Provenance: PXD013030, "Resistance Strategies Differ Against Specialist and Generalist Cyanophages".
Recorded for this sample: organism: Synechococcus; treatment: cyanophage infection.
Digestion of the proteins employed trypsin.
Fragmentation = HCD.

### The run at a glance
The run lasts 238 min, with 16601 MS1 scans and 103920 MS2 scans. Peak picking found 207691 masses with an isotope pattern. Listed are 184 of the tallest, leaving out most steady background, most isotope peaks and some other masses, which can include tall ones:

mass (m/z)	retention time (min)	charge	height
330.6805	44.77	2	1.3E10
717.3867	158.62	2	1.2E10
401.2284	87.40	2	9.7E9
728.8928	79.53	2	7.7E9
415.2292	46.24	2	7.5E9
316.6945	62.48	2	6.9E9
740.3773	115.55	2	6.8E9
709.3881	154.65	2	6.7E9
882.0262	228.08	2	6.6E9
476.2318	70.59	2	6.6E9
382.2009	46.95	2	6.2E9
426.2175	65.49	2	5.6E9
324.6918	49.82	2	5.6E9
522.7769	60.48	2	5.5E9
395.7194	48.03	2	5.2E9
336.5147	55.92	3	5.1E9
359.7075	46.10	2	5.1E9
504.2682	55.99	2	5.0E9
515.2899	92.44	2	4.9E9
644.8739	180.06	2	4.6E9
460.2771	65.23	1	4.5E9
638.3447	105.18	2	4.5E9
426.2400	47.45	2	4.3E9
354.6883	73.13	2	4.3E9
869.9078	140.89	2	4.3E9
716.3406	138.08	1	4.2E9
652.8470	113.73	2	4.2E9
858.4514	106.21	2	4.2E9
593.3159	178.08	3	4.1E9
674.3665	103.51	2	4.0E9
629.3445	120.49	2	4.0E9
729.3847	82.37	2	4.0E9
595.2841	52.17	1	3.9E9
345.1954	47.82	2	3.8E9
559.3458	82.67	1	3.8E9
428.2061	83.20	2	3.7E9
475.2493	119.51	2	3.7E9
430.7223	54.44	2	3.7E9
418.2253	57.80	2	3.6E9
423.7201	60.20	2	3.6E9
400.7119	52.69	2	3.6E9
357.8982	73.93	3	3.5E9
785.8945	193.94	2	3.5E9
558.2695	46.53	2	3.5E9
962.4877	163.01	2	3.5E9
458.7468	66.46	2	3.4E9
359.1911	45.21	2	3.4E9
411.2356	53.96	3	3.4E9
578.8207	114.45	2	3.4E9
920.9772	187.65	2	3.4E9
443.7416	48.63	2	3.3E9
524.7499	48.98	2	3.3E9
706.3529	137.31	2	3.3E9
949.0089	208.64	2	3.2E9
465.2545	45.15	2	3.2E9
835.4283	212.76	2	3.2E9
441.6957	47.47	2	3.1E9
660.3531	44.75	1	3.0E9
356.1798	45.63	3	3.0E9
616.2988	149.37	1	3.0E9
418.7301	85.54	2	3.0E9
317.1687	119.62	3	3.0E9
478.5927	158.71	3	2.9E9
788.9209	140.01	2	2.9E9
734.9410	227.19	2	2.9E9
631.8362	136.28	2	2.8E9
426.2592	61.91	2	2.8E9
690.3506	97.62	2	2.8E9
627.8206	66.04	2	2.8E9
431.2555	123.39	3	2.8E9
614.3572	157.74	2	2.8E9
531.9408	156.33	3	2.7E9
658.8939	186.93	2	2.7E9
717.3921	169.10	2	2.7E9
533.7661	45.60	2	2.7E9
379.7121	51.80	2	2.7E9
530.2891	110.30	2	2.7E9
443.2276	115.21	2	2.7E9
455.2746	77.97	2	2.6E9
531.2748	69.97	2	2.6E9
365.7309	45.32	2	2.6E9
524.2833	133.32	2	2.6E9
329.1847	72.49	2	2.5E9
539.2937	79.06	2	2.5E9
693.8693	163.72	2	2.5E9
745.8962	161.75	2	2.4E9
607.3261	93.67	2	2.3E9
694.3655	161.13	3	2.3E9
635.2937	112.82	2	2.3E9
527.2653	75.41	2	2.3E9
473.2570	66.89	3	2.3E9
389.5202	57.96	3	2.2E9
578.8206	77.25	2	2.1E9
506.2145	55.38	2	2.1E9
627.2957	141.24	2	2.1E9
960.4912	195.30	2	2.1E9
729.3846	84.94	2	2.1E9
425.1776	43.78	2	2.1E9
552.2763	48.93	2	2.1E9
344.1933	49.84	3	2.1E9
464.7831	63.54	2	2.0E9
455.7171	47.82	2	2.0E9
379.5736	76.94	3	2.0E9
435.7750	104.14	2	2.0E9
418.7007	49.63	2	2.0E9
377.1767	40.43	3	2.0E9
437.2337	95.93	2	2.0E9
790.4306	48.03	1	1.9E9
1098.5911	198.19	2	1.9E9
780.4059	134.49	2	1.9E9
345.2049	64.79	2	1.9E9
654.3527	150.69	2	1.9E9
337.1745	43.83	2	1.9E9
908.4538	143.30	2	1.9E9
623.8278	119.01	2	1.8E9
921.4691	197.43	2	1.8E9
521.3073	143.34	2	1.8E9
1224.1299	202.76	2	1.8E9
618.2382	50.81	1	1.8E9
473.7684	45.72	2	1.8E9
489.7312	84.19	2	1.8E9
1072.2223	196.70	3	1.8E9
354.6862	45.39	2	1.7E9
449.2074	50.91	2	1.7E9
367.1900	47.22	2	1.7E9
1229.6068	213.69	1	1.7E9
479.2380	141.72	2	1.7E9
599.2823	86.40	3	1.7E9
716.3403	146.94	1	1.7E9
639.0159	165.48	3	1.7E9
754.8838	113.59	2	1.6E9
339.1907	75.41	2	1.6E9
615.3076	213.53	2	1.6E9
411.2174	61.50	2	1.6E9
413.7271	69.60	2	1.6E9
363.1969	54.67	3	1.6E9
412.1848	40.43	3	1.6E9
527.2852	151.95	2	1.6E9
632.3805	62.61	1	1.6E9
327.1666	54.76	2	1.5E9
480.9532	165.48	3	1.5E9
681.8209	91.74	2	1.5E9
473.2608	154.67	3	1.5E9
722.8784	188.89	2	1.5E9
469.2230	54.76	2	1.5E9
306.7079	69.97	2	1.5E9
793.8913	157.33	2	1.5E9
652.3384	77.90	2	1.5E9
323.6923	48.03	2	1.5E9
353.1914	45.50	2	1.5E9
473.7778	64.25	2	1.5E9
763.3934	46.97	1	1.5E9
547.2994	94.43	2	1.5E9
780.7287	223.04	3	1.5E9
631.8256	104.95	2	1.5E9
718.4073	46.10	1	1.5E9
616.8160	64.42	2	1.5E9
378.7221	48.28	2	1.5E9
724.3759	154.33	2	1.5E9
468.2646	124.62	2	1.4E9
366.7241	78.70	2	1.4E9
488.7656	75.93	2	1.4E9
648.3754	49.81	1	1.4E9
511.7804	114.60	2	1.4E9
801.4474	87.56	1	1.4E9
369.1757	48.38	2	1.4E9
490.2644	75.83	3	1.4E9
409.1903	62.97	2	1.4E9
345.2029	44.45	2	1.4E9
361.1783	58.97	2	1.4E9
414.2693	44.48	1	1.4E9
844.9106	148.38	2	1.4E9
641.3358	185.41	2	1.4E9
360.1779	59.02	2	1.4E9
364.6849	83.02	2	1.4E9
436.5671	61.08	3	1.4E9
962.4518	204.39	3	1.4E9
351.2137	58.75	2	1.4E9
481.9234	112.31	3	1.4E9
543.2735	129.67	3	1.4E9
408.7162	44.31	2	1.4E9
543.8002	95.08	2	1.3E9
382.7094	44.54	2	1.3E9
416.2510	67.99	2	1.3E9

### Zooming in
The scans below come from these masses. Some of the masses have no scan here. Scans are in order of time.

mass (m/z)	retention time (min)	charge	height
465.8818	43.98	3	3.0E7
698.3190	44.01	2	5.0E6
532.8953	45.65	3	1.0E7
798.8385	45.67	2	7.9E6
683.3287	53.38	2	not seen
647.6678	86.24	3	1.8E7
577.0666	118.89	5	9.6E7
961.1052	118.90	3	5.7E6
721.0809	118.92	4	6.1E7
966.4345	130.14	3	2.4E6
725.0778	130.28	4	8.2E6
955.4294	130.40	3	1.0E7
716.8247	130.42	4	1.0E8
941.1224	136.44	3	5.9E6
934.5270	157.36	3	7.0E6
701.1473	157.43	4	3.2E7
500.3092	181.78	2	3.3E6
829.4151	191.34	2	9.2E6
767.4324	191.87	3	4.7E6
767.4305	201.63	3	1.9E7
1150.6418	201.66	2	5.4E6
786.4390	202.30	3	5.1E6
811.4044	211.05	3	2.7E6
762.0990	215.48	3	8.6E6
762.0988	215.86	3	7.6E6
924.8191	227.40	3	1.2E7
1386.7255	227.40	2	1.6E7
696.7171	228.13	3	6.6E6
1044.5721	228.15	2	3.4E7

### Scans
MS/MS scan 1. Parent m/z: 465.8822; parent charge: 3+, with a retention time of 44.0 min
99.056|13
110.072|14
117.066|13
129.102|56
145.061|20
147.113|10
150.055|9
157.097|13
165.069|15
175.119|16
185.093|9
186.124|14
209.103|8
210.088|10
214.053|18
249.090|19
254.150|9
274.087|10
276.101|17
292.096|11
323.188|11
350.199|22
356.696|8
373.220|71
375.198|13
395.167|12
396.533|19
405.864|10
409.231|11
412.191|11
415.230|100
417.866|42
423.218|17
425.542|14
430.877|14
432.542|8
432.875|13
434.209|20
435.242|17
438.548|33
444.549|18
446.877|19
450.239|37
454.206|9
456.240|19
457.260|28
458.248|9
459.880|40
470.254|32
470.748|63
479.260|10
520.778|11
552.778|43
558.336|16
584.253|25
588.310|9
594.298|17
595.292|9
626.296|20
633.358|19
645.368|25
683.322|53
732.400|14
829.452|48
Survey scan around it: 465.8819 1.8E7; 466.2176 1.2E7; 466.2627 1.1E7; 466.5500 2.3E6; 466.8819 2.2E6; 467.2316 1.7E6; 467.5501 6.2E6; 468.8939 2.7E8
Fragment matches:
  117.066 a2
  145.061 b2
  157.097 int PS-CO
  175.119 y1
  185.093 int PS
  186.124 int GK
  274.087 b3-H2O
  276.101 int M(ox)Q
  292.096 b3
  323.188 y6++
  373.220 y3
  415.230 y8++
  417.866 y11+++
  444.549 precursor-CH4SO+++
  446.877 y12+++
  459.880 precursor-H2O+++
  470.254 y9-H2O++
  470.748 y9-NH3++
  479.260 y9++
  520.778 y10-CH4SO++
  552.778 y10++
  558.336 y5
  594.298 y11-CH4SO++
  626.296 y11++
  645.368 y6
  732.400 y7
  829.452 y8
What it could be:
1. GSM(ox)M(ox)QPSSGKPTR: 99%

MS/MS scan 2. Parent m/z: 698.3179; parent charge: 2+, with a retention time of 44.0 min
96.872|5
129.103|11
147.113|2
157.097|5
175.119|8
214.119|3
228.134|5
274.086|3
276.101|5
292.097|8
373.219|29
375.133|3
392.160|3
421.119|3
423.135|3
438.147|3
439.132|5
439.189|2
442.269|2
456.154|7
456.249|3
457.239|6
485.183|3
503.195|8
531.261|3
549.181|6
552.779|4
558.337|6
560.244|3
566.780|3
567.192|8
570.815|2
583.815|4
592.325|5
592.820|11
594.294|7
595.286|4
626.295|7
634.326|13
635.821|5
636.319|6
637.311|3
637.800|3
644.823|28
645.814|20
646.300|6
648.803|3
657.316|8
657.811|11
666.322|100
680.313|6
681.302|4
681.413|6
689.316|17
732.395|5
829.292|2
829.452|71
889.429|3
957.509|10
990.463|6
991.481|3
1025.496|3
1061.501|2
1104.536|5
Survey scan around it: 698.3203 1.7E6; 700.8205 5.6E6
The same neutral mass as scan 1, at another charge and at about the same time. Shared peaks include that scan's b3, y1, y3, y5, y7, y8, y10++ and y11++.
Fragment matches:
  175.119 y1
  274.086 b3-H2O
  292.097 b3
  373.219 y3
  375.133 b4-CH4SO
  421.119 b4-H2O
  423.135 int M(ox)M(ox)Q
  439.132 b4
  457.239 int PSSGK
  503.195 b5-CH4SO
  549.181 b5-H2O
  552.779 y10++
  558.337 y5
  567.192 b5
  594.294 y11-CH4SO++
  626.295 y11++
  666.322 precursor-CH4SO++
  689.316 precursor-H2O++
  732.395 y7
  829.452 y8
  957.509 y9
  1104.536 y10
What it could be:
1. GSM(ox)M(ox)QPSSGKPTR: 90%

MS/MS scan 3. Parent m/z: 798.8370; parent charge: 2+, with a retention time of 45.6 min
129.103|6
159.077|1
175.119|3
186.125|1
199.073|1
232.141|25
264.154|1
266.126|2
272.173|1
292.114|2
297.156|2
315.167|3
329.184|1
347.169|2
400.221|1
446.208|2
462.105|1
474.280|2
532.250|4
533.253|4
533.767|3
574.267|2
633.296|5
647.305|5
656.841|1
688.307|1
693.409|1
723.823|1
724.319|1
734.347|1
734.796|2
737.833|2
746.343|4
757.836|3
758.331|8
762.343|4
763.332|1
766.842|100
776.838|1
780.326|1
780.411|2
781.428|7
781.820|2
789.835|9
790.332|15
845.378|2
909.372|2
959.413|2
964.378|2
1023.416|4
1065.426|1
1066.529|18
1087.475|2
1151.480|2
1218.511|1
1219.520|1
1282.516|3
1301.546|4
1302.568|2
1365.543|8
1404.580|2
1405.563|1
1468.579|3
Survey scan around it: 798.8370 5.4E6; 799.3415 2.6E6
Fragment matches:
  175.119 y1
  186.125 b2
  232.141 y2
  297.156 b3-H2O
  315.167 b3
  347.169 y3
  446.208 b4
  532.250 y5
  574.267 b5
  633.296 y6
  688.307 b6
  734.796 y13++
  762.343 y7
  766.842 precursor-CH4SO++
  789.835 precursor-H2O++
  790.332 precursor-NH3++
  845.378 y8-CH4SO
  909.372 y8
  959.413 y9-CH4SO
  964.378 b8
  1023.416 y9
  1065.426 b9
  1087.475 y10-CH4SO
  1151.480 y10
  1218.511 y11-CH4SO
  1219.520 y11-CH4SO isotope
  1282.516 y11
  1301.546 b12-CH4SO
  1365.543 b12
  1404.580 y13-CH4SO
  1468.579 y13
What it could be:
1. KGEMQNM(ox)ETGQDGR: 90%

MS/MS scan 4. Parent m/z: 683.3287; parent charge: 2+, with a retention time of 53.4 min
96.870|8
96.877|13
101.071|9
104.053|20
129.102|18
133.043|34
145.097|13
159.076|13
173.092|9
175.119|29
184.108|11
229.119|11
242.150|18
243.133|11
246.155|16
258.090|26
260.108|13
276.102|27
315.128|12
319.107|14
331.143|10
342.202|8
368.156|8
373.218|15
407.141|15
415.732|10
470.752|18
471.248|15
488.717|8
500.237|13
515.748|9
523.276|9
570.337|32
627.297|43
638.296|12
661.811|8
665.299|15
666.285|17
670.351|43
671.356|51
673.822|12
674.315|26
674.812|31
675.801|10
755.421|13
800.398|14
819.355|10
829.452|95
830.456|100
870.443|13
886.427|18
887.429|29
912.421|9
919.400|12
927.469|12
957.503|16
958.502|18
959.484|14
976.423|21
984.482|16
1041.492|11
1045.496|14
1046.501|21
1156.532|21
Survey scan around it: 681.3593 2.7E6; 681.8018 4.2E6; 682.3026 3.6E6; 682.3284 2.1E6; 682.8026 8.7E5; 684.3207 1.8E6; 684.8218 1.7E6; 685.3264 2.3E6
Fragment matches:
  101.071 immonium Q
  104.053 immonium M
  175.119 y1
  258.090 b3-H2O
  276.102 b3
  373.218 y3
  407.141 b4
  829.452 y8
  830.456 y8 isotope
  957.503 y9
  958.502 y9 isotope
What it could be:
1. GSMMQPSSGKPTR at M+2: 70%
2. something unlisted: 30%

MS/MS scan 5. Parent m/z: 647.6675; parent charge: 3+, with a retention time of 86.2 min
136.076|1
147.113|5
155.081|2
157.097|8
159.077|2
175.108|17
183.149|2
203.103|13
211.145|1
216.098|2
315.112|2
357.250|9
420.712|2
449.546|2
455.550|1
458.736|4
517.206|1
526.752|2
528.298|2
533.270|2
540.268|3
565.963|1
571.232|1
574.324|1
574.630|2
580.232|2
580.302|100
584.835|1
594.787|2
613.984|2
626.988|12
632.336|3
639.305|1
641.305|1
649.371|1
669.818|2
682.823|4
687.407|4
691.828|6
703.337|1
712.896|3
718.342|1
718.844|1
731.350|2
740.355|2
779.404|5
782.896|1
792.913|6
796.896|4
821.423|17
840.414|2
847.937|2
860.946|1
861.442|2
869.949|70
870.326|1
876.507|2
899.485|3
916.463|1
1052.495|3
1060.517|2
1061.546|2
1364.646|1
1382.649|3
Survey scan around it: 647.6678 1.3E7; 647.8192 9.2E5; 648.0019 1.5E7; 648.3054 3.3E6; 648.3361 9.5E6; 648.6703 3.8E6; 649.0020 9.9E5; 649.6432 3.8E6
Fragment matches:
  147.113 y1
  155.081 int PG
  175.108 a2
  183.149 int PI-CO
  203.103 b2
  211.145 int PI
  315.112 int PGC(cam)
  357.250 y3
  517.206 b5
  528.298 y9++
  571.232 int PGC(cam)QQ
  580.302 y15+++
  584.835 y10++
  613.984 y16+++
  682.823 b12-H2O++
  687.407 y6
  691.828 b12++
  712.896 y12++
  792.913 y13++
  821.423 y14++
  860.946 y15-H2O++
  861.442 y15-NH3++
  869.949 y15++
  899.485 y8
  1364.646 b12-H2O
  1382.649 b12
What it could be:
1. TTPGC(cam)QQLRPDQTTPIK: 99%
Probable second peptide in the scan: TDYHFVAASER [z=2] - y5 533.270, y6 632.336, y7 779.404, y8 916.463

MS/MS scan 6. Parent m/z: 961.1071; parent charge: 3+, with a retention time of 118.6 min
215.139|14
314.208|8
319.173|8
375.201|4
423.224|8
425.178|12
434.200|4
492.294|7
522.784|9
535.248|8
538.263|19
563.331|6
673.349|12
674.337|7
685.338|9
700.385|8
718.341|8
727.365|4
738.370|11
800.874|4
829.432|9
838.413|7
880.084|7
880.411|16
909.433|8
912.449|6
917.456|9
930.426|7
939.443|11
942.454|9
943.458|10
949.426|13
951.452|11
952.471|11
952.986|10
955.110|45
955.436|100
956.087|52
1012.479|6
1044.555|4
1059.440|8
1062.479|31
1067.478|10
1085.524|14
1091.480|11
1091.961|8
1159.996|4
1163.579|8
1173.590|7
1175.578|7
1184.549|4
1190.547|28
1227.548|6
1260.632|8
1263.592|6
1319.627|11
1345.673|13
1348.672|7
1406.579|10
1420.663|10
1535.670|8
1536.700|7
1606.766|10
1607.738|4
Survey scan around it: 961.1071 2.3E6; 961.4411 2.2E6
Fragment matches:
  492.294 y4
  522.784 y9++
  563.331 y5
  674.337 y12++
  700.385 y6
  738.370 y13++
  829.432 y7
  838.413 y15++
  955.110 precursor-H2O+++
  955.436 precursor-NH3+++
  1044.555 y9
  1059.440 b10
  1067.478 y19-H2O++
  1091.480 b20++
  1159.996 b21++
  1173.590 y10
  1260.632 y11
  1319.627 y24++
  1406.579 b13
What it could be:
1. QDRDSGAEAEFAEQSSESKEHAGLFR: 90%

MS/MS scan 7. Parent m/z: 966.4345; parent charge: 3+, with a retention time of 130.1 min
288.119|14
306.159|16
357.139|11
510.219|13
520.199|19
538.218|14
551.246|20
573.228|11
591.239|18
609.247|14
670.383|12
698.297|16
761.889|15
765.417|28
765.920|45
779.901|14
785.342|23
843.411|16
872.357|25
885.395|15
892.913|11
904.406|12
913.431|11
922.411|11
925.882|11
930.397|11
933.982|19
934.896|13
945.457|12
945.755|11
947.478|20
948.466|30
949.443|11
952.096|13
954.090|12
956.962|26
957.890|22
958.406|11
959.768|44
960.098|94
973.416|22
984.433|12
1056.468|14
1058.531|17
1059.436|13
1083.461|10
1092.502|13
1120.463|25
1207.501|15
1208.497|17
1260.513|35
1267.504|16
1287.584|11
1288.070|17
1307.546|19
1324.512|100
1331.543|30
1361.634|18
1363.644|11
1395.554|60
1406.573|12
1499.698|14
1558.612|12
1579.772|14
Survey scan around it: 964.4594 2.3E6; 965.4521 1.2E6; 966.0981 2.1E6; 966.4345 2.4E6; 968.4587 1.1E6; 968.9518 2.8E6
Fragment matches:
  357.139 b7-NH3++
  930.397 b9
  1059.436 b10
  1260.513 b12-NH3
  1363.644 y12
  1406.573 b13
What it could be:
1. QDRDSGAEAEFAEQSSESKEH(ox)AGLFR: 30%
2. something unlisted: 70%

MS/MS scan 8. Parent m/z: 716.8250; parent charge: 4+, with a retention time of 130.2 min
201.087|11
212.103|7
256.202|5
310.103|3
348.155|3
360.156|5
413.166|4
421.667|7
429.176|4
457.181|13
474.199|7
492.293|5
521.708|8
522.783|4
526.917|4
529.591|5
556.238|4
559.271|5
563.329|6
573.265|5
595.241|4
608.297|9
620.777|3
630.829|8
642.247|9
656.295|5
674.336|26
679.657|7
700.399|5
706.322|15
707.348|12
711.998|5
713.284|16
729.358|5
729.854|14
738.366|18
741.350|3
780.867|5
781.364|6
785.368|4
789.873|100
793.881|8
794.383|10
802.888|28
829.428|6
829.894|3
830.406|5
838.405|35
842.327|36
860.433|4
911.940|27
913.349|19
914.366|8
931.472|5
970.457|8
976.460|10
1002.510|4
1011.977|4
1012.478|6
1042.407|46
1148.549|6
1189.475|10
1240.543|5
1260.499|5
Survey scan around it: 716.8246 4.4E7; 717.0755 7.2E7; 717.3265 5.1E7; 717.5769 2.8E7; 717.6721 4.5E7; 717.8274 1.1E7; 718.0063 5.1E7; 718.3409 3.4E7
Against scan 6, this peptide measures about 17.03 Da lighter. Recurring here: that scan's y4, y5, y7, y9++, y12++, y13++ and y15++. Moved by the same mass: scan 6's b10 to 1042.407.
Fragment matches:
  201.087 int AE
  348.155 int AEF
  421.667 b8++
  457.181 b9++
  492.293 y4
  521.708 b10++
  522.783 y9++
  559.271 y15+++
  563.329 y5
  595.241 b11++
  608.297 y16+++
  642.247 b6
  674.336 y12++
  713.284 b7
  729.358 y13-H2O++
  729.854 y13-NH3++
  738.366 y13++
  793.881 y14-H2O++
  794.383 y14-H2O++ isotope
  802.888 y14++
  829.428 y7
  829.894 y15-NH3++
  838.405 y15++
  842.327 b8
  911.940 y16++
  976.460 y17++
  1011.977 y18++
  1012.478 y18++ isotope
  1042.407 b10
  1189.475 b11
What it could be:
1. (pyro)-QDRDSGAEAEFAEQSSESKEHAGLFR: 99%

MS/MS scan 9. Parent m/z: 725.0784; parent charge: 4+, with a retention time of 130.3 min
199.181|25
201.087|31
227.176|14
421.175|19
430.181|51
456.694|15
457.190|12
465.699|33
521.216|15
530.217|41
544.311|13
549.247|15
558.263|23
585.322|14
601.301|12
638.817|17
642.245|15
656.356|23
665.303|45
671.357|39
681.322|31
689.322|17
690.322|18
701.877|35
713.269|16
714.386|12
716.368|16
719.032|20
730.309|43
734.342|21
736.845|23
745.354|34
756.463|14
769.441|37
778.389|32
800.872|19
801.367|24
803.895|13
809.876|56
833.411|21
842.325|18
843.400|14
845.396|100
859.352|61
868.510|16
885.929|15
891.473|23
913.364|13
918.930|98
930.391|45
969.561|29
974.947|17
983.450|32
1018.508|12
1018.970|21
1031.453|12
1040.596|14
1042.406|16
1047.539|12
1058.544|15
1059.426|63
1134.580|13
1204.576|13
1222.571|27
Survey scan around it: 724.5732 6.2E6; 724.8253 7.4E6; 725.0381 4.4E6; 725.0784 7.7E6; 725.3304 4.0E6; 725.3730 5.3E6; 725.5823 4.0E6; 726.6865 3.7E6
Fragment matches:
  421.175 b8-H2O++
  430.181 b8++
  456.694 b9-H2O++
  457.190 b9-NH3++
  465.699 b9++
  521.216 b10-H2O++
  530.217 b10++
  638.817 y11++
  642.245 b6-NH3
  730.309 b7
  842.325 b8-NH3
  859.352 b8
  913.364 b9-NH3
  930.391 b9
  1042.406 b10-NH3
  1059.426 b10
What it could be:
1. QDRDSGAEAEFAEQSSESKEH(ox)AGLFR: 30%
2. something unlisted: 70%

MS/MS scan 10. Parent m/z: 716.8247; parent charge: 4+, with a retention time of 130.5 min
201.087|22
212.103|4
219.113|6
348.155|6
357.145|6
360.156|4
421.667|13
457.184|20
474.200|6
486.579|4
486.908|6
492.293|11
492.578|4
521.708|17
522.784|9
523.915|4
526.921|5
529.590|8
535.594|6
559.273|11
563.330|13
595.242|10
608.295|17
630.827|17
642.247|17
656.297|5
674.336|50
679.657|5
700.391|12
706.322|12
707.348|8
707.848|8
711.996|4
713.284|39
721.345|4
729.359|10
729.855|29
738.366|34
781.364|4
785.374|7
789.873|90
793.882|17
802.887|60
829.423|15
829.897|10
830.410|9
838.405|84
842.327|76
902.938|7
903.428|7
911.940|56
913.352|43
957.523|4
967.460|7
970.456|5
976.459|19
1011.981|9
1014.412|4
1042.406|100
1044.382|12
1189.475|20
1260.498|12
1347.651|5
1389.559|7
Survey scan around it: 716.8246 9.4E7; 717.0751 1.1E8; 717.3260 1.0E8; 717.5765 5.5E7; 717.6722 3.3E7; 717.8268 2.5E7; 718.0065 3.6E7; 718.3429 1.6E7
Same precursor as scan 8 and at about the same time. Recurring here: that scan's y13++, y14++, y15++, y15+++, y16++, y16+++, y17++ and y18++.
Fragment matches:
  201.087 int AE
  219.113 int FA
  348.155 int AEF
  357.145 b7++
  421.667 b8++
  457.184 b9++
  492.293 y4
  492.578 y13+++
  521.708 b10++
  522.784 y9++
  535.594 y14+++
  559.273 y15+++
  563.330 y5
  595.242 b11++
  608.295 y16+++
  642.247 b6
  674.336 y12++
  700.391 y6
  713.284 b7
  729.359 y13-H2O++
  729.855 y13-NH3++
  738.366 y13++
  793.882 y14-H2O++
  802.887 y14++
  829.423 y7
  829.897 y15-NH3++
  838.405 y15++
  842.327 b8
  902.938 y16-H2O++
  903.428 y16-NH3++
  911.940 y16++
  957.523 y8
  967.460 y17-H2O++
  976.459 y17++
  1011.981 y18++
  1014.412 a10
  1042.406 b10
  1189.475 b11
  1389.559 b13
What it could be:
1. (pyro)-QDRDSGAEAEFAEQSSESKEHAGLFR: 99%

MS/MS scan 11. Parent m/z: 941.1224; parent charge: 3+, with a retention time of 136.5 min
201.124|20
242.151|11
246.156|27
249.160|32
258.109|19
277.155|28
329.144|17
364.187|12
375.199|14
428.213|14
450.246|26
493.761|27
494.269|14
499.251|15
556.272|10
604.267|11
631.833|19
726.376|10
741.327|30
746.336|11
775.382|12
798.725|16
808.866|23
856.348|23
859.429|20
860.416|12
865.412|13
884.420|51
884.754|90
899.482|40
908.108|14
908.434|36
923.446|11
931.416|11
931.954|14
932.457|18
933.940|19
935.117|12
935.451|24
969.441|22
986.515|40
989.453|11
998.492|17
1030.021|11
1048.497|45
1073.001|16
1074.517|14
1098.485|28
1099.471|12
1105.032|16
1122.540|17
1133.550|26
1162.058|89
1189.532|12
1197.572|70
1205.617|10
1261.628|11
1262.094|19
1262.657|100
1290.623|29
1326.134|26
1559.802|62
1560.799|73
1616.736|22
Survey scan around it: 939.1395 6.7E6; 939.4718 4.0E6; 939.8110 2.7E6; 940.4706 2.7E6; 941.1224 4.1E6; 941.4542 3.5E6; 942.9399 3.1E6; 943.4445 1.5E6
Fragment matches:
  242.151 b3
  246.156 y2
  258.109 int AGE
  329.144 int AAGE
  375.199 y3
  428.213 b5
  499.251 b6
  556.272 b7
  604.267 y5
  631.833 b14++
  726.376 b9
  741.327 y6
  808.866 y14++
  856.348 y7
  865.412 y15++
  884.420 y25+++
  884.754 y25+++ isotope
  933.940 y16++
  935.117 precursor-H2O+++
  935.451 precursor-NH3+++
  969.441 y8
  989.453 y17-NH3++
  1048.497 y18++
  1074.517 b12-H2O
  1098.485 y9
  1105.032 y19++
  1133.550 y20++
  1162.058 y21++
  1197.572 y10
  1205.617 b13
  1262.094 y23++
  1262.657 b14
  1290.623 y24++
  1326.134 y25++
  1616.736 y14
What it could be:
1. VAAGEAGGITQHIGAYQVEIDHNDEAR: 99%

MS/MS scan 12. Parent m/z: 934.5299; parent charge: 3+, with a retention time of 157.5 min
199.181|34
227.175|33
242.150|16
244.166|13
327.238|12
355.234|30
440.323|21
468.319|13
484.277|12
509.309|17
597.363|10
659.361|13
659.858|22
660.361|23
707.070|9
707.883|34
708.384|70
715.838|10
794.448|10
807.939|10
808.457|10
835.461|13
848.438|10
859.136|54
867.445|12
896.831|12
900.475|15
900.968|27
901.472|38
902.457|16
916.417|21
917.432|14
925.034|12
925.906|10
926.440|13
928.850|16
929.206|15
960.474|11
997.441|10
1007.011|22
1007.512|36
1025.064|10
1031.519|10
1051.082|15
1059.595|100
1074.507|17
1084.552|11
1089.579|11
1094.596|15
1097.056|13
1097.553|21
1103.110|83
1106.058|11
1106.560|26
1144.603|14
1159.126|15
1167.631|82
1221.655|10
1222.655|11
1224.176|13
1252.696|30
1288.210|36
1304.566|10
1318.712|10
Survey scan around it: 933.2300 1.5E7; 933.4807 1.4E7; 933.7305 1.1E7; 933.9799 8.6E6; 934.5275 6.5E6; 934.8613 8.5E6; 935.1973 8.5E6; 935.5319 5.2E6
Fragment matches:
  199.181 a2
  227.175 b2
  242.150 int LAG
  327.238 a4
  355.234 b4
  440.323 a5
  468.319 b5
  597.363 b6
  660.361 y12-H2O++
  835.461 y24+++
  859.136 y25+++
  896.831 y26+++
  925.034 y17++
  928.850 precursor-NH3+++
  1051.082 y20-NH3++
  1059.595 y20++
  1094.596 y21-NH3++
  1103.110 y21++
  1167.631 y22++
  1224.176 y23++
  1252.696 b13
  1288.210 y25++
What it could be:
1. LLAGLESPTAGEIVIGERPVSQVRPGR: 90%

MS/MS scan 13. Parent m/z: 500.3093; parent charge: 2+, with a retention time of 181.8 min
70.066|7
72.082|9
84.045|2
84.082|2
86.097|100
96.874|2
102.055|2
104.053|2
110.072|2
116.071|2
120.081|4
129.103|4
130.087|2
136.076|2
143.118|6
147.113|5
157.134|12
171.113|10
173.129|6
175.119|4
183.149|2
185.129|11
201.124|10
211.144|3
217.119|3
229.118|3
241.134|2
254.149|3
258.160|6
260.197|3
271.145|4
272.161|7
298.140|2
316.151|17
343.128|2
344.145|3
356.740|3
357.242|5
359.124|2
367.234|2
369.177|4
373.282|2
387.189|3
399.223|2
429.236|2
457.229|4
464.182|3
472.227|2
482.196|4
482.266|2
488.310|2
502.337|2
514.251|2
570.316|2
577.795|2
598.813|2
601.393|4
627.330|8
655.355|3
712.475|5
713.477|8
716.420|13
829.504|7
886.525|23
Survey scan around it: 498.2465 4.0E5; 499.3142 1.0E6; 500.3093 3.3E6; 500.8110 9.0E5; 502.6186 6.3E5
Fragment matches:
  84.082 immonium K-NH3
  86.097 immonium L/I
  129.103 y1-H2O
  130.087 y1-NH3
  143.118 a2
  147.113 y1
  171.113 b2
  201.124 int ID-CO
  229.118 int ID
  260.197 y2
  344.145 int DLD
  373.282 y3
  399.223 b4
  457.229 int IDLD
  488.310 y4
  601.393 y5
  627.330 b6
  716.420 y6
  829.504 y7
  886.525 y8
What it could be:
1. IGIDLDLIK: 99%

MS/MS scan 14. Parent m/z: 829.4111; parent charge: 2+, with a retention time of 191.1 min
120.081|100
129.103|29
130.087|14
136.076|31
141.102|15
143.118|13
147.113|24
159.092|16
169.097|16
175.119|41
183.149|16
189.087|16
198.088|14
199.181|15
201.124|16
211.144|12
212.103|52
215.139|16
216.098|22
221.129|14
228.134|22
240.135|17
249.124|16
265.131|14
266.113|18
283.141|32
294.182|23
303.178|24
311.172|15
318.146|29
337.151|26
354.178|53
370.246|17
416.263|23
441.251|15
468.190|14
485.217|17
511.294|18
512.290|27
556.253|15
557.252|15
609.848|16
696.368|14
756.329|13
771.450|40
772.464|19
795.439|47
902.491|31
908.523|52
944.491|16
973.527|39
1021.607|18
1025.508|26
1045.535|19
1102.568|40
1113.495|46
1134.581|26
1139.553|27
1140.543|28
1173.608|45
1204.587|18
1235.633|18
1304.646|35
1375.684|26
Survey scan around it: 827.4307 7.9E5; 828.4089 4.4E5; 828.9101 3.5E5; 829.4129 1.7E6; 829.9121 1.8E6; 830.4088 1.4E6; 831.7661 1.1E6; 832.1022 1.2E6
Fragment matches:
  175.119 y1
  212.103 b2
  240.135 int PAA
  265.131 b3-H2O
  266.113 b3-NH3
  283.141 b3
  303.178 y3
  337.151 b4-NH3
  354.178 b4
  416.263 y4
  468.190 b5-NH3
  485.217 b5
  556.253 b6
  756.329 b8
  771.450 y8
  902.491 y9
  973.527 y10
  1102.568 y11
  1173.608 y12
  1304.646 y13
  1375.684 y14
What it could be:
1. NPAAMAEAMGQAVIAGR: 99%

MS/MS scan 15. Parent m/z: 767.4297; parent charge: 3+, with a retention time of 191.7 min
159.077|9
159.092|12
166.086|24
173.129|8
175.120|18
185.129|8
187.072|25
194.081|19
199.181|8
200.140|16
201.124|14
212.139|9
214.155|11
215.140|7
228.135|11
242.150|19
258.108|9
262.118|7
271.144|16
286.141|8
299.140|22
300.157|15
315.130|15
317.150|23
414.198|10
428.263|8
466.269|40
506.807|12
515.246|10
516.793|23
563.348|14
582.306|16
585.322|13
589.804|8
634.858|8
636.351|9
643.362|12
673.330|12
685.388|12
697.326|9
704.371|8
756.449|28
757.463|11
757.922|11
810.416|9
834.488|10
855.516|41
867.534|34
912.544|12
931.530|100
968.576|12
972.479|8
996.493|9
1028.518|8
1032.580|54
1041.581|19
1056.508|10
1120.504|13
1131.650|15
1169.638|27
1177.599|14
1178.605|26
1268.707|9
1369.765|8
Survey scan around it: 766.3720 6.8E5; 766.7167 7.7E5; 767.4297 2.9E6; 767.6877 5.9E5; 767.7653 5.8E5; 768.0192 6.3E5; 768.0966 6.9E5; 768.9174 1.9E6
Fragment matches:
  159.077 int GE-CO
  173.129 int VT-CO
  185.129 int AL
  187.072 int GE
  200.140 int QV-CO
  201.124 int VT
  214.155 int LQ-CO
  228.135 int QV
  242.150 int LQ
  258.108 int EQ
  286.141 int VGE
  315.130 int GEQ
  414.198 int VGEQ
  428.263 b8++
  466.269 y8++
  516.793 y9++
  585.322 b11++
  634.858 b12++
  643.362 b6
  685.388 b13++
  756.449 b7
  834.488 y7
  855.516 b8
  867.534 y8-CH4SO
  912.544 b9
  931.530 y8
  968.576 y9-CH4SO
  1032.580 y9
  1041.581 b10
  1131.650 y10
  1169.638 b11
  1268.707 b12
  1369.765 b13
What it could be:
1. KMALQALVGEQVTPSM(ox)LNLLK: 90%

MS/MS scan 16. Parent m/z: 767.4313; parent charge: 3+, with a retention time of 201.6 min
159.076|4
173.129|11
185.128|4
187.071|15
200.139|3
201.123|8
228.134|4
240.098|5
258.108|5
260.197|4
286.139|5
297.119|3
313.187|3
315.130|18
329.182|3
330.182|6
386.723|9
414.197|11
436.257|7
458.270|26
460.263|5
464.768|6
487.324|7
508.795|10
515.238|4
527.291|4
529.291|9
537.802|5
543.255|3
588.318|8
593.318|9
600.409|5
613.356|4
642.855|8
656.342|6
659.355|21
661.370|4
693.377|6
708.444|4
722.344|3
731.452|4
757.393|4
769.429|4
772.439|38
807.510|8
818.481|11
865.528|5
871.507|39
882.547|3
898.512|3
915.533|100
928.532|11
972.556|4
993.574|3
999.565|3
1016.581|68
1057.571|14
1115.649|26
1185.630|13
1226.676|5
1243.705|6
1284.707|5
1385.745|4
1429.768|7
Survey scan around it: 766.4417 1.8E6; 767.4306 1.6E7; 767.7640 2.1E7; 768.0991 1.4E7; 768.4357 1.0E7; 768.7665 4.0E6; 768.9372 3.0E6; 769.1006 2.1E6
Fragment matches:
  159.076 int GE-CO
  173.129 int VT-CO
  185.128 int AL
  187.071 int GE
  200.139 int QV-CO
  201.123 int VT
  228.134 int QV
  240.098 int EQ-H2O
  258.108 int EQ
  260.197 y2
  286.139 int VGE
  297.119 int GEQ-H2O
  313.187 int ALQ
  315.130 int GEQ
  329.182 int QVT
  330.182 b6++
  386.723 b7++
  414.197 int VGEQ
  436.257 b8++
  458.270 y8++
  460.263 b4
  464.768 b9++
  487.324 y4
  508.795 y9++
  529.291 b10++
  588.318 b5
  593.318 b11++
  600.409 y5
  613.356 y11-H2O++
  642.855 b12++
  656.342 int PSMLNL
  659.355 b6
  693.377 b13++
  708.444 b7-CH4SO
  731.452 y6
  772.439 b7
  807.510 b8-CH4SO
  818.481 y7
  871.507 b8
  898.512 y8-NH3
  915.533 y8
  928.532 b9
  993.574 b10-CH4SO
  1016.581 y9
  1057.571 b10
  1115.649 y10
  1185.630 b11
  1226.676 y11-NH3
  1243.705 y11
  1284.707 b12
  1385.745 b13
  1429.768 y13
What it could be:
1. KM(ox)ALQALVGEQVTPSMLNLLK: 99%

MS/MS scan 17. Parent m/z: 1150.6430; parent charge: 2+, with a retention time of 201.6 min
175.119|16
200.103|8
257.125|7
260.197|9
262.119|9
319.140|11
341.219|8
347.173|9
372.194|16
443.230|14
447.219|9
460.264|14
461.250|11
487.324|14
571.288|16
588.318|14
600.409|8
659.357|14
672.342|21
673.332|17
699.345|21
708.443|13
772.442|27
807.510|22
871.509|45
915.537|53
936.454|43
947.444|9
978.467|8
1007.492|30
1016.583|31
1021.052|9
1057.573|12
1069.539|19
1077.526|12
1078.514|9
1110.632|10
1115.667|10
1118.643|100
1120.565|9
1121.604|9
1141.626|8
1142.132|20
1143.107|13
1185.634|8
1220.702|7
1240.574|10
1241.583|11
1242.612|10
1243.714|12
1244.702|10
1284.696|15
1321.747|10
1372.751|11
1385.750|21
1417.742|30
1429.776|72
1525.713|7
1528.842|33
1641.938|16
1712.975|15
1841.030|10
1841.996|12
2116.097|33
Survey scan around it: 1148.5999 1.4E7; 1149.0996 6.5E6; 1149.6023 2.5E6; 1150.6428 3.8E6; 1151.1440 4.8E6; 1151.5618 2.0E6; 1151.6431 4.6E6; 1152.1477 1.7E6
Same neutral mass as scan 16, in a different charge state and at about the same time. The peaks in common include that scan's b13, y2, y4, y5, y8, y9, y11 and y13.
Fragment matches:
  200.103 int QA
  260.197 y2
  341.219 int LNL
  347.173 b3
  443.230 b4-NH3
  460.264 b4
  487.324 y4
  571.288 b5-NH3
  588.318 b5
  600.409 y5
  659.357 b6
  708.443 b7-CH4SO
  772.442 b7
  807.510 b8-CH4SO
  871.509 b8
  915.537 y8
  1016.583 y9
  1021.052 b19++
  1057.573 b10
  1118.643 precursor-CH4SO++
  1141.626 precursor-H2O++
  1142.132 precursor-NH3++
  1185.634 b11
  1220.702 b12-CH4SO
  1243.714 y11
  1284.696 b12
  1321.747 b13-CH4SO
  1372.751 y12
  1385.750 b13
  1429.776 y13
  1528.842 y14
  1641.938 y15
  1712.975 y16
  1841.030 y17
What it could be:
1. KM(ox)ALQALVGEQVTPSMLNLLK: 99%

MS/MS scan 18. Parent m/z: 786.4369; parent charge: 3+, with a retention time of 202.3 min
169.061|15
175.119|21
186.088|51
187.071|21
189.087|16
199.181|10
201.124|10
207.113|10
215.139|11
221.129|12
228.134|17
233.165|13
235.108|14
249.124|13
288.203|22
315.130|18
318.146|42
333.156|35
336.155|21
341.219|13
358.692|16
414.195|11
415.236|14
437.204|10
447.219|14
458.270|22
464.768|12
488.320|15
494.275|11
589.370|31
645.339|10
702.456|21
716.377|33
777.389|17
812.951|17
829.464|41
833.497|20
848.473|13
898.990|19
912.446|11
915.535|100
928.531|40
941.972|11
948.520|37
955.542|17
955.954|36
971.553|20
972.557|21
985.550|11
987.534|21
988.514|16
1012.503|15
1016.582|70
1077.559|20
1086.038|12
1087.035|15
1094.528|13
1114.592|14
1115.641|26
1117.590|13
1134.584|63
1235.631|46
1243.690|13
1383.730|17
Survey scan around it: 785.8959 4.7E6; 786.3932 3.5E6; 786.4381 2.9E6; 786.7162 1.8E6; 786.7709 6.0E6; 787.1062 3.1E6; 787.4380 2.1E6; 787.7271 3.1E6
Compared with scan 16, the neutral mass is about 57.02 Da heavier. Shared peaks include scan 16's y8, y8++, y9 and y10. Shifted by that mass, divided by the ion's charge: that scan's b5 to 645.339, b6 to 716.377, b6++ to 358.692, b7 to 829.464, b7++ to 415.236.
Fragment matches:
  315.130 int GEQ
  333.156 b2
  341.219 int LNL
  358.692 b6++
  415.236 b7++
  458.270 y8++
  464.768 b8++
  645.339 b5
  716.377 b6
  812.951 y15-NH3++
  829.464 b7
  848.473 y16-NH3++
  915.535 y8
  928.531 b8
  985.550 b9
  1016.582 y9
  1114.592 b10
  1115.641 y10
What it could be:
1. K(cam)M(ox)ALQALVGEQVTPSMLNLLK: 60%
2. (cam)-KM(ox)ALQALVGEQVTPSMLNLLK: 25%
3. something unlisted: 15%
Localization is not certain.

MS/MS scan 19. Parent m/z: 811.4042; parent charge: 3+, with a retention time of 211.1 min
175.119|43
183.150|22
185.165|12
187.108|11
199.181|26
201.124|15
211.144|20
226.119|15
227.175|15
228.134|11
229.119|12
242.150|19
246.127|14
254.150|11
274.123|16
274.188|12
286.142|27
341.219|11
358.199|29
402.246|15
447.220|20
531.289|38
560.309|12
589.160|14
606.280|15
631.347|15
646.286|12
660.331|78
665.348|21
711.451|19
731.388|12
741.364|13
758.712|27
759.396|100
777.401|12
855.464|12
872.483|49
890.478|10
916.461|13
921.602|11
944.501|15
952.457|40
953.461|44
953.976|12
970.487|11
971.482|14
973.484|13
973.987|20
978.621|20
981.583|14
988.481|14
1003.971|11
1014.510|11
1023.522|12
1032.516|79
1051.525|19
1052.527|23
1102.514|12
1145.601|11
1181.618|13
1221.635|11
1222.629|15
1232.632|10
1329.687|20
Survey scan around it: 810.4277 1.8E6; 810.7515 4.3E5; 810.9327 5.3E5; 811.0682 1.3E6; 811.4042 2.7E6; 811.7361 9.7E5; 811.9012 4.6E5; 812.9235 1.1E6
Fragment matches:
  175.119 y1
  199.181 int LL-CO
  201.124 int SI
  227.175 int LL
  228.134 int QV
  229.119 int VE
  242.150 int GAL
  246.127 int IC(cam)-CO
  274.123 int IC(cam)
  274.188 y2
  286.142 b3
  402.246 y3
  531.289 y4
  646.286 b7
  660.331 y5
  665.348 y11++
  741.364 b8-H2O
  759.396 y6
  855.464 y7-NH3
  872.483 y7
  1014.510 y8-H2O
  1032.516 y8
  1102.514 b11
  1145.601 y9
  1232.632 y10
  1329.687 y11
What it could be:
1. GVEMTGALLDDPSIC(cam)LVEEQVR at M+1: 99%

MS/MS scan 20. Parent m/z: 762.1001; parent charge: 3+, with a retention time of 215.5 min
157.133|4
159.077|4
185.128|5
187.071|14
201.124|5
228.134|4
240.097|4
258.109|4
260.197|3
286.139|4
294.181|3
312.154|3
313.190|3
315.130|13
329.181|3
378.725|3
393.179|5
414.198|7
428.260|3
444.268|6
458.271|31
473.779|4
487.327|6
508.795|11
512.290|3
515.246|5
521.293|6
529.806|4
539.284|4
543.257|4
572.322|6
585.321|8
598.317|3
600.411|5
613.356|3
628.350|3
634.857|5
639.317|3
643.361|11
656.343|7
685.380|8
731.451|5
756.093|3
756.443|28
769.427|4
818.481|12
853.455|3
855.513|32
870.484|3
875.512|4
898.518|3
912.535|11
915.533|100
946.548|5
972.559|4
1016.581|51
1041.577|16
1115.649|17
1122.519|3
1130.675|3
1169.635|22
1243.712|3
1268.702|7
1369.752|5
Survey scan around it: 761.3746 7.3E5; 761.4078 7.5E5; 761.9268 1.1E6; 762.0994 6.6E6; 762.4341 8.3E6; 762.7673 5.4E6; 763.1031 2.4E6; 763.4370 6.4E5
Against scan 15, the neutral mass is about 15.99 Da lighter. Shared peaks include that scan's b9, b10, b11, b11++, b12, b12++, b13 and b13++. Moved by the same mass, divided by the ion's charge: scan 15's y7 to 818.481, y8 to 915.533, y8++ to 458.271, y9 to 1016.581, y9++ to 508.795.
Fragment matches:
  157.133 int AL-CO
  159.077 int GE-CO
  185.128 int AL
  187.071 int GE
  201.124 int VT
  228.134 int QV
  240.097 int EQ-H2O
  258.109 int EQ
  260.197 y2
  286.139 int VGE
  313.190 int ALQ
  315.130 int GEQ
  329.181 int QVT
  378.725 b7++
  414.198 int VGEQ
  428.260 b8++
  444.268 b4
  458.271 y8++
  487.327 y4
  508.795 y9++
  512.290 b10-H2O++
  521.293 b10++
  543.257 int PSMLN
  572.322 b5
  585.321 b11++
  600.411 y5
  613.356 y11-H2O++
  634.857 b12++
  643.361 b6
  656.343 int PSMLNL
  685.380 b13++
  731.451 y6
  756.093 precursor-H2O+++
  756.443 b7
  818.481 y7
  855.513 b8
  912.535 b9
  915.533 y8
  1016.581 y9
  1041.577 b10
  1115.649 y10
  1169.635 b11
  1243.712 y11
  1268.702 b12
  1369.752 b13
What it could be:
1. KMALQALVGEQVTPSMLNLLK: 99%

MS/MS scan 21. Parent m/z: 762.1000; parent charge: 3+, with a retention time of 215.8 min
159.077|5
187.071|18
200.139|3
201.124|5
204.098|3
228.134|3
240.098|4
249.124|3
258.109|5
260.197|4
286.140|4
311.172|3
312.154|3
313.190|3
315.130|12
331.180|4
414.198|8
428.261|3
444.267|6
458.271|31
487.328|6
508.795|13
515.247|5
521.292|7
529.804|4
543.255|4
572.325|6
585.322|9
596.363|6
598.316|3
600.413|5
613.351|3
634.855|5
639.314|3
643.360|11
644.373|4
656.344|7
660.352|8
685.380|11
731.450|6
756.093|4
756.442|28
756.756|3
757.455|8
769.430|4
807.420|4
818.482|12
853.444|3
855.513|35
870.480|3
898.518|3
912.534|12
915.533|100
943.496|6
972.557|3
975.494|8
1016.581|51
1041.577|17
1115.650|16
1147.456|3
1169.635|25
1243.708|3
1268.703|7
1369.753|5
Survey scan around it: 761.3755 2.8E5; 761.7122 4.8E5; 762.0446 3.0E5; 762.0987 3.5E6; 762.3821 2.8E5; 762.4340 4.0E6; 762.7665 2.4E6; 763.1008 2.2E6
Same precursor as scan 20 and at about the same time. Recurring here: that scan's y6, y7, y8, y8++, y9, y9++, y10 and y11.
Fragment matches:
  159.077 int GE-CO
  187.071 int GE
  200.139 int QV-CO
  201.124 int VT
  228.134 int QV
  240.098 int EQ-H2O
  258.109 int EQ
  260.197 y2
  286.140 int VGE
  313.190 int ALQ
  315.130 int GEQ
  331.180 b3
  414.198 int VGEQ
  428.261 b8++
  444.267 b4
  458.271 y8++
  487.328 y4
  508.795 y9++
  521.292 b10++
  572.325 b5
  585.322 b11++
  600.413 y5
  613.351 y11-H2O++
  634.855 b12++
  643.360 b6
  656.344 int PSMLNL
  685.380 b13++
  731.450 y6
  756.093 precursor-H2O+++
  756.442 b7
  818.482 y7
  855.513 b8
  912.534 b9
  915.533 y8
  1016.581 y9
  1041.577 b10
  1115.650 y10
  1169.635 b11
  1243.708 y11
  1268.703 b12
  1369.753 b13
What it could be:
1. KMALQALVGEQVTPSMLNLLK: 99%

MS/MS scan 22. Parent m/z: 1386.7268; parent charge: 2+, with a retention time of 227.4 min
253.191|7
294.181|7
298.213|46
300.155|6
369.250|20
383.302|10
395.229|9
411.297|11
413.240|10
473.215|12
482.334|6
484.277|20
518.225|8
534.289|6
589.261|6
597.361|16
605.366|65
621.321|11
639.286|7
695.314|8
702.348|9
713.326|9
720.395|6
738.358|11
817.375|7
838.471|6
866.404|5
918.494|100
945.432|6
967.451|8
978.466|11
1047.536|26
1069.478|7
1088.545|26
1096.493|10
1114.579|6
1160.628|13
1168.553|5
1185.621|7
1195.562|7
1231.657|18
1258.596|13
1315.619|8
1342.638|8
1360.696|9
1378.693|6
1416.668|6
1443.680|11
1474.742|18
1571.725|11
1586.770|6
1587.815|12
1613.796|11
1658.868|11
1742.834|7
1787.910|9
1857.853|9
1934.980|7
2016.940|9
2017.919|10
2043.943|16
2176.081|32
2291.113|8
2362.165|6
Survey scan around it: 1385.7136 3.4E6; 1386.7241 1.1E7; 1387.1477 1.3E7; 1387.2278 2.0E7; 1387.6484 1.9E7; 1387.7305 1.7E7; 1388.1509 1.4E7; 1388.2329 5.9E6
Fragment matches:
  294.181 y2
  298.213 b3
  300.155 int IAD
  369.250 int ALIA
  383.302 a4
  395.229 y3
  411.297 b4
  413.240 int LIAD
  482.334 b5
  518.225 int PGSFE
  589.261 int PGSFEA
  597.361 b6
  605.366 y5
  720.395 y6
  838.471 b9
  918.494 y8
  1047.536 y9
  1088.545 y20++
  1114.579 b11
  1160.628 y10
  1185.621 b12
  1231.657 y11
  1360.696 y12
  1474.742 y13
  1587.815 y14
  1658.868 y15
  1787.910 y16
  1934.980 y17
  2176.081 y20
  2291.113 y21
  2362.165 y22
What it could be:
1. IALIADPGSFEALNEALEPTDPLTFK: 99%

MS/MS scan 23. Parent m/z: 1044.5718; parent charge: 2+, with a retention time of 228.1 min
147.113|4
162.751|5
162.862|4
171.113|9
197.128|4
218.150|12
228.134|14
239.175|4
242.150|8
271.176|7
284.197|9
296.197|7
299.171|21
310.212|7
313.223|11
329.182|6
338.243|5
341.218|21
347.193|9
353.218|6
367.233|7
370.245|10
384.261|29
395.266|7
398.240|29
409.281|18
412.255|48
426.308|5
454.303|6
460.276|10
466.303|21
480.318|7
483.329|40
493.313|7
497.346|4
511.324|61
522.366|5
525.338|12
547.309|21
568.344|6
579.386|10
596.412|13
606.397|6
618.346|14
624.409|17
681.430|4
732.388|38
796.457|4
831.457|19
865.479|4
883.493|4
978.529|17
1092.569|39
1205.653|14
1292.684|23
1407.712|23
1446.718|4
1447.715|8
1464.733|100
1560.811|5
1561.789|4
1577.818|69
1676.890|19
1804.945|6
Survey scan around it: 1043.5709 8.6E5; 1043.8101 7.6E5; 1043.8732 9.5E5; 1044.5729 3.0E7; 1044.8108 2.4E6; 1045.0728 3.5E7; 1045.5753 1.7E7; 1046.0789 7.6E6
Fragment matches:
  147.113 y1
  171.113 b2
  218.150 y2
  228.134 int IN
  242.150 int LGA
  284.197 b3
  313.223 a4
  329.182 y3-H2O
  341.218 b4
  347.193 y3
  384.261 a5
  412.255 b5
  460.276 y4
  483.329 a6
  493.313 b6-H2O
  511.324 b6
  547.309 y5
  596.412 a7
  606.397 b7-H2O
  618.346 y6
  624.409 b7
  681.430 b8
  732.388 y7
  796.457 b9
  831.457 y8
  865.479 b10-H2O
  883.493 b10
  978.529 y9
  1092.569 y10
  1205.653 y11
  1292.684 y12
  1407.712 y13
  1446.718 y14-H2O
  1447.715 y14-NH3
  1464.733 y14
  1577.818 y15
  1676.890 y16
  1804.945 y18
What it could be:
1. GLLGAVLGDSINFVNASLEAK: 99%

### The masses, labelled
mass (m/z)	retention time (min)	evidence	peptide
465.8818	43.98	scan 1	GSM(ox)M(ox)QPSSGKPTR
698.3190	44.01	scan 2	GSM(ox)M(ox)QPSSGKPTR
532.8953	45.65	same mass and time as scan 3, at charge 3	KGEMQNM(ox)ETGQDGR
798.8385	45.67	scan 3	KGEMQNM(ox)ETGQDGR
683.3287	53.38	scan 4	GSMMQPSSGKPTR at M+2 (uncertain)
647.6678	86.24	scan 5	TTPGC(cam)QQLRPDQTTPIK
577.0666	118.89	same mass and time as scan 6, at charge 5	QDRDSGAEAEFAEQSSESKEHAGLFR
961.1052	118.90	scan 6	QDRDSGAEAEFAEQSSESKEHAGLFR
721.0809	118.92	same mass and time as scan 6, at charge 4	QDRDSGAEAEFAEQSSESKEHAGLFR
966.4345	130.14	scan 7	QDRDSGAEAEFAEQSSESKEH(ox)AGLFR (only a guess)
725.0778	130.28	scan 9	QDRDSGAEAEFAEQSSESKEH(ox)AGLFR (only a guess)
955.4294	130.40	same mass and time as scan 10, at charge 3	(pyro)-QDRDSGAEAEFAEQSSESKEHAGLFR
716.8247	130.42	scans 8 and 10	(pyro)-QDRDSGAEAEFAEQSSESKEHAGLFR
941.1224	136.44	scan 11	VAAGEAGGITQHIGAYQVEIDHNDEAR
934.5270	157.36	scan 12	LLAGLESPTAGEIVIGERPVSQVRPGR
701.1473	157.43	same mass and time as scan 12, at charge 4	LLAGLESPTAGEIVIGERPVSQVRPGR
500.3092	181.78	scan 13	IGIDLDLIK
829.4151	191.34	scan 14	NPAAMAEAMGQAVIAGR
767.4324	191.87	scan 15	KMALQALVGEQVTPSM(ox)LNLLK
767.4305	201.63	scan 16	KM(ox)ALQALVGEQVTPSMLNLLK
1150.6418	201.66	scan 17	KM(ox)ALQALVGEQVTPSMLNLLK
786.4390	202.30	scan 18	K(cam)M(ox)ALQALVGEQVTPSMLNLLK (site uncertain)
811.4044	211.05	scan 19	GVEMTGALLDDPSIC(cam)LVEEQVR at M+1
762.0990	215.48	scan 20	KMALQALVGEQVTPSMLNLLK
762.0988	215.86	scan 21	KMALQALVGEQVTPSMLNLLK
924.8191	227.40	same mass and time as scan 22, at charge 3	IALIADPGSFEALNEALEPTDPLTFK
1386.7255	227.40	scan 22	IALIADPGSFEALNEALEPTDPLTFK
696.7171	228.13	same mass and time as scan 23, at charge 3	GLLGAVLGDSINFVNASLEAK
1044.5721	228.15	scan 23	GLLGAVLGDSINFVNASLEAK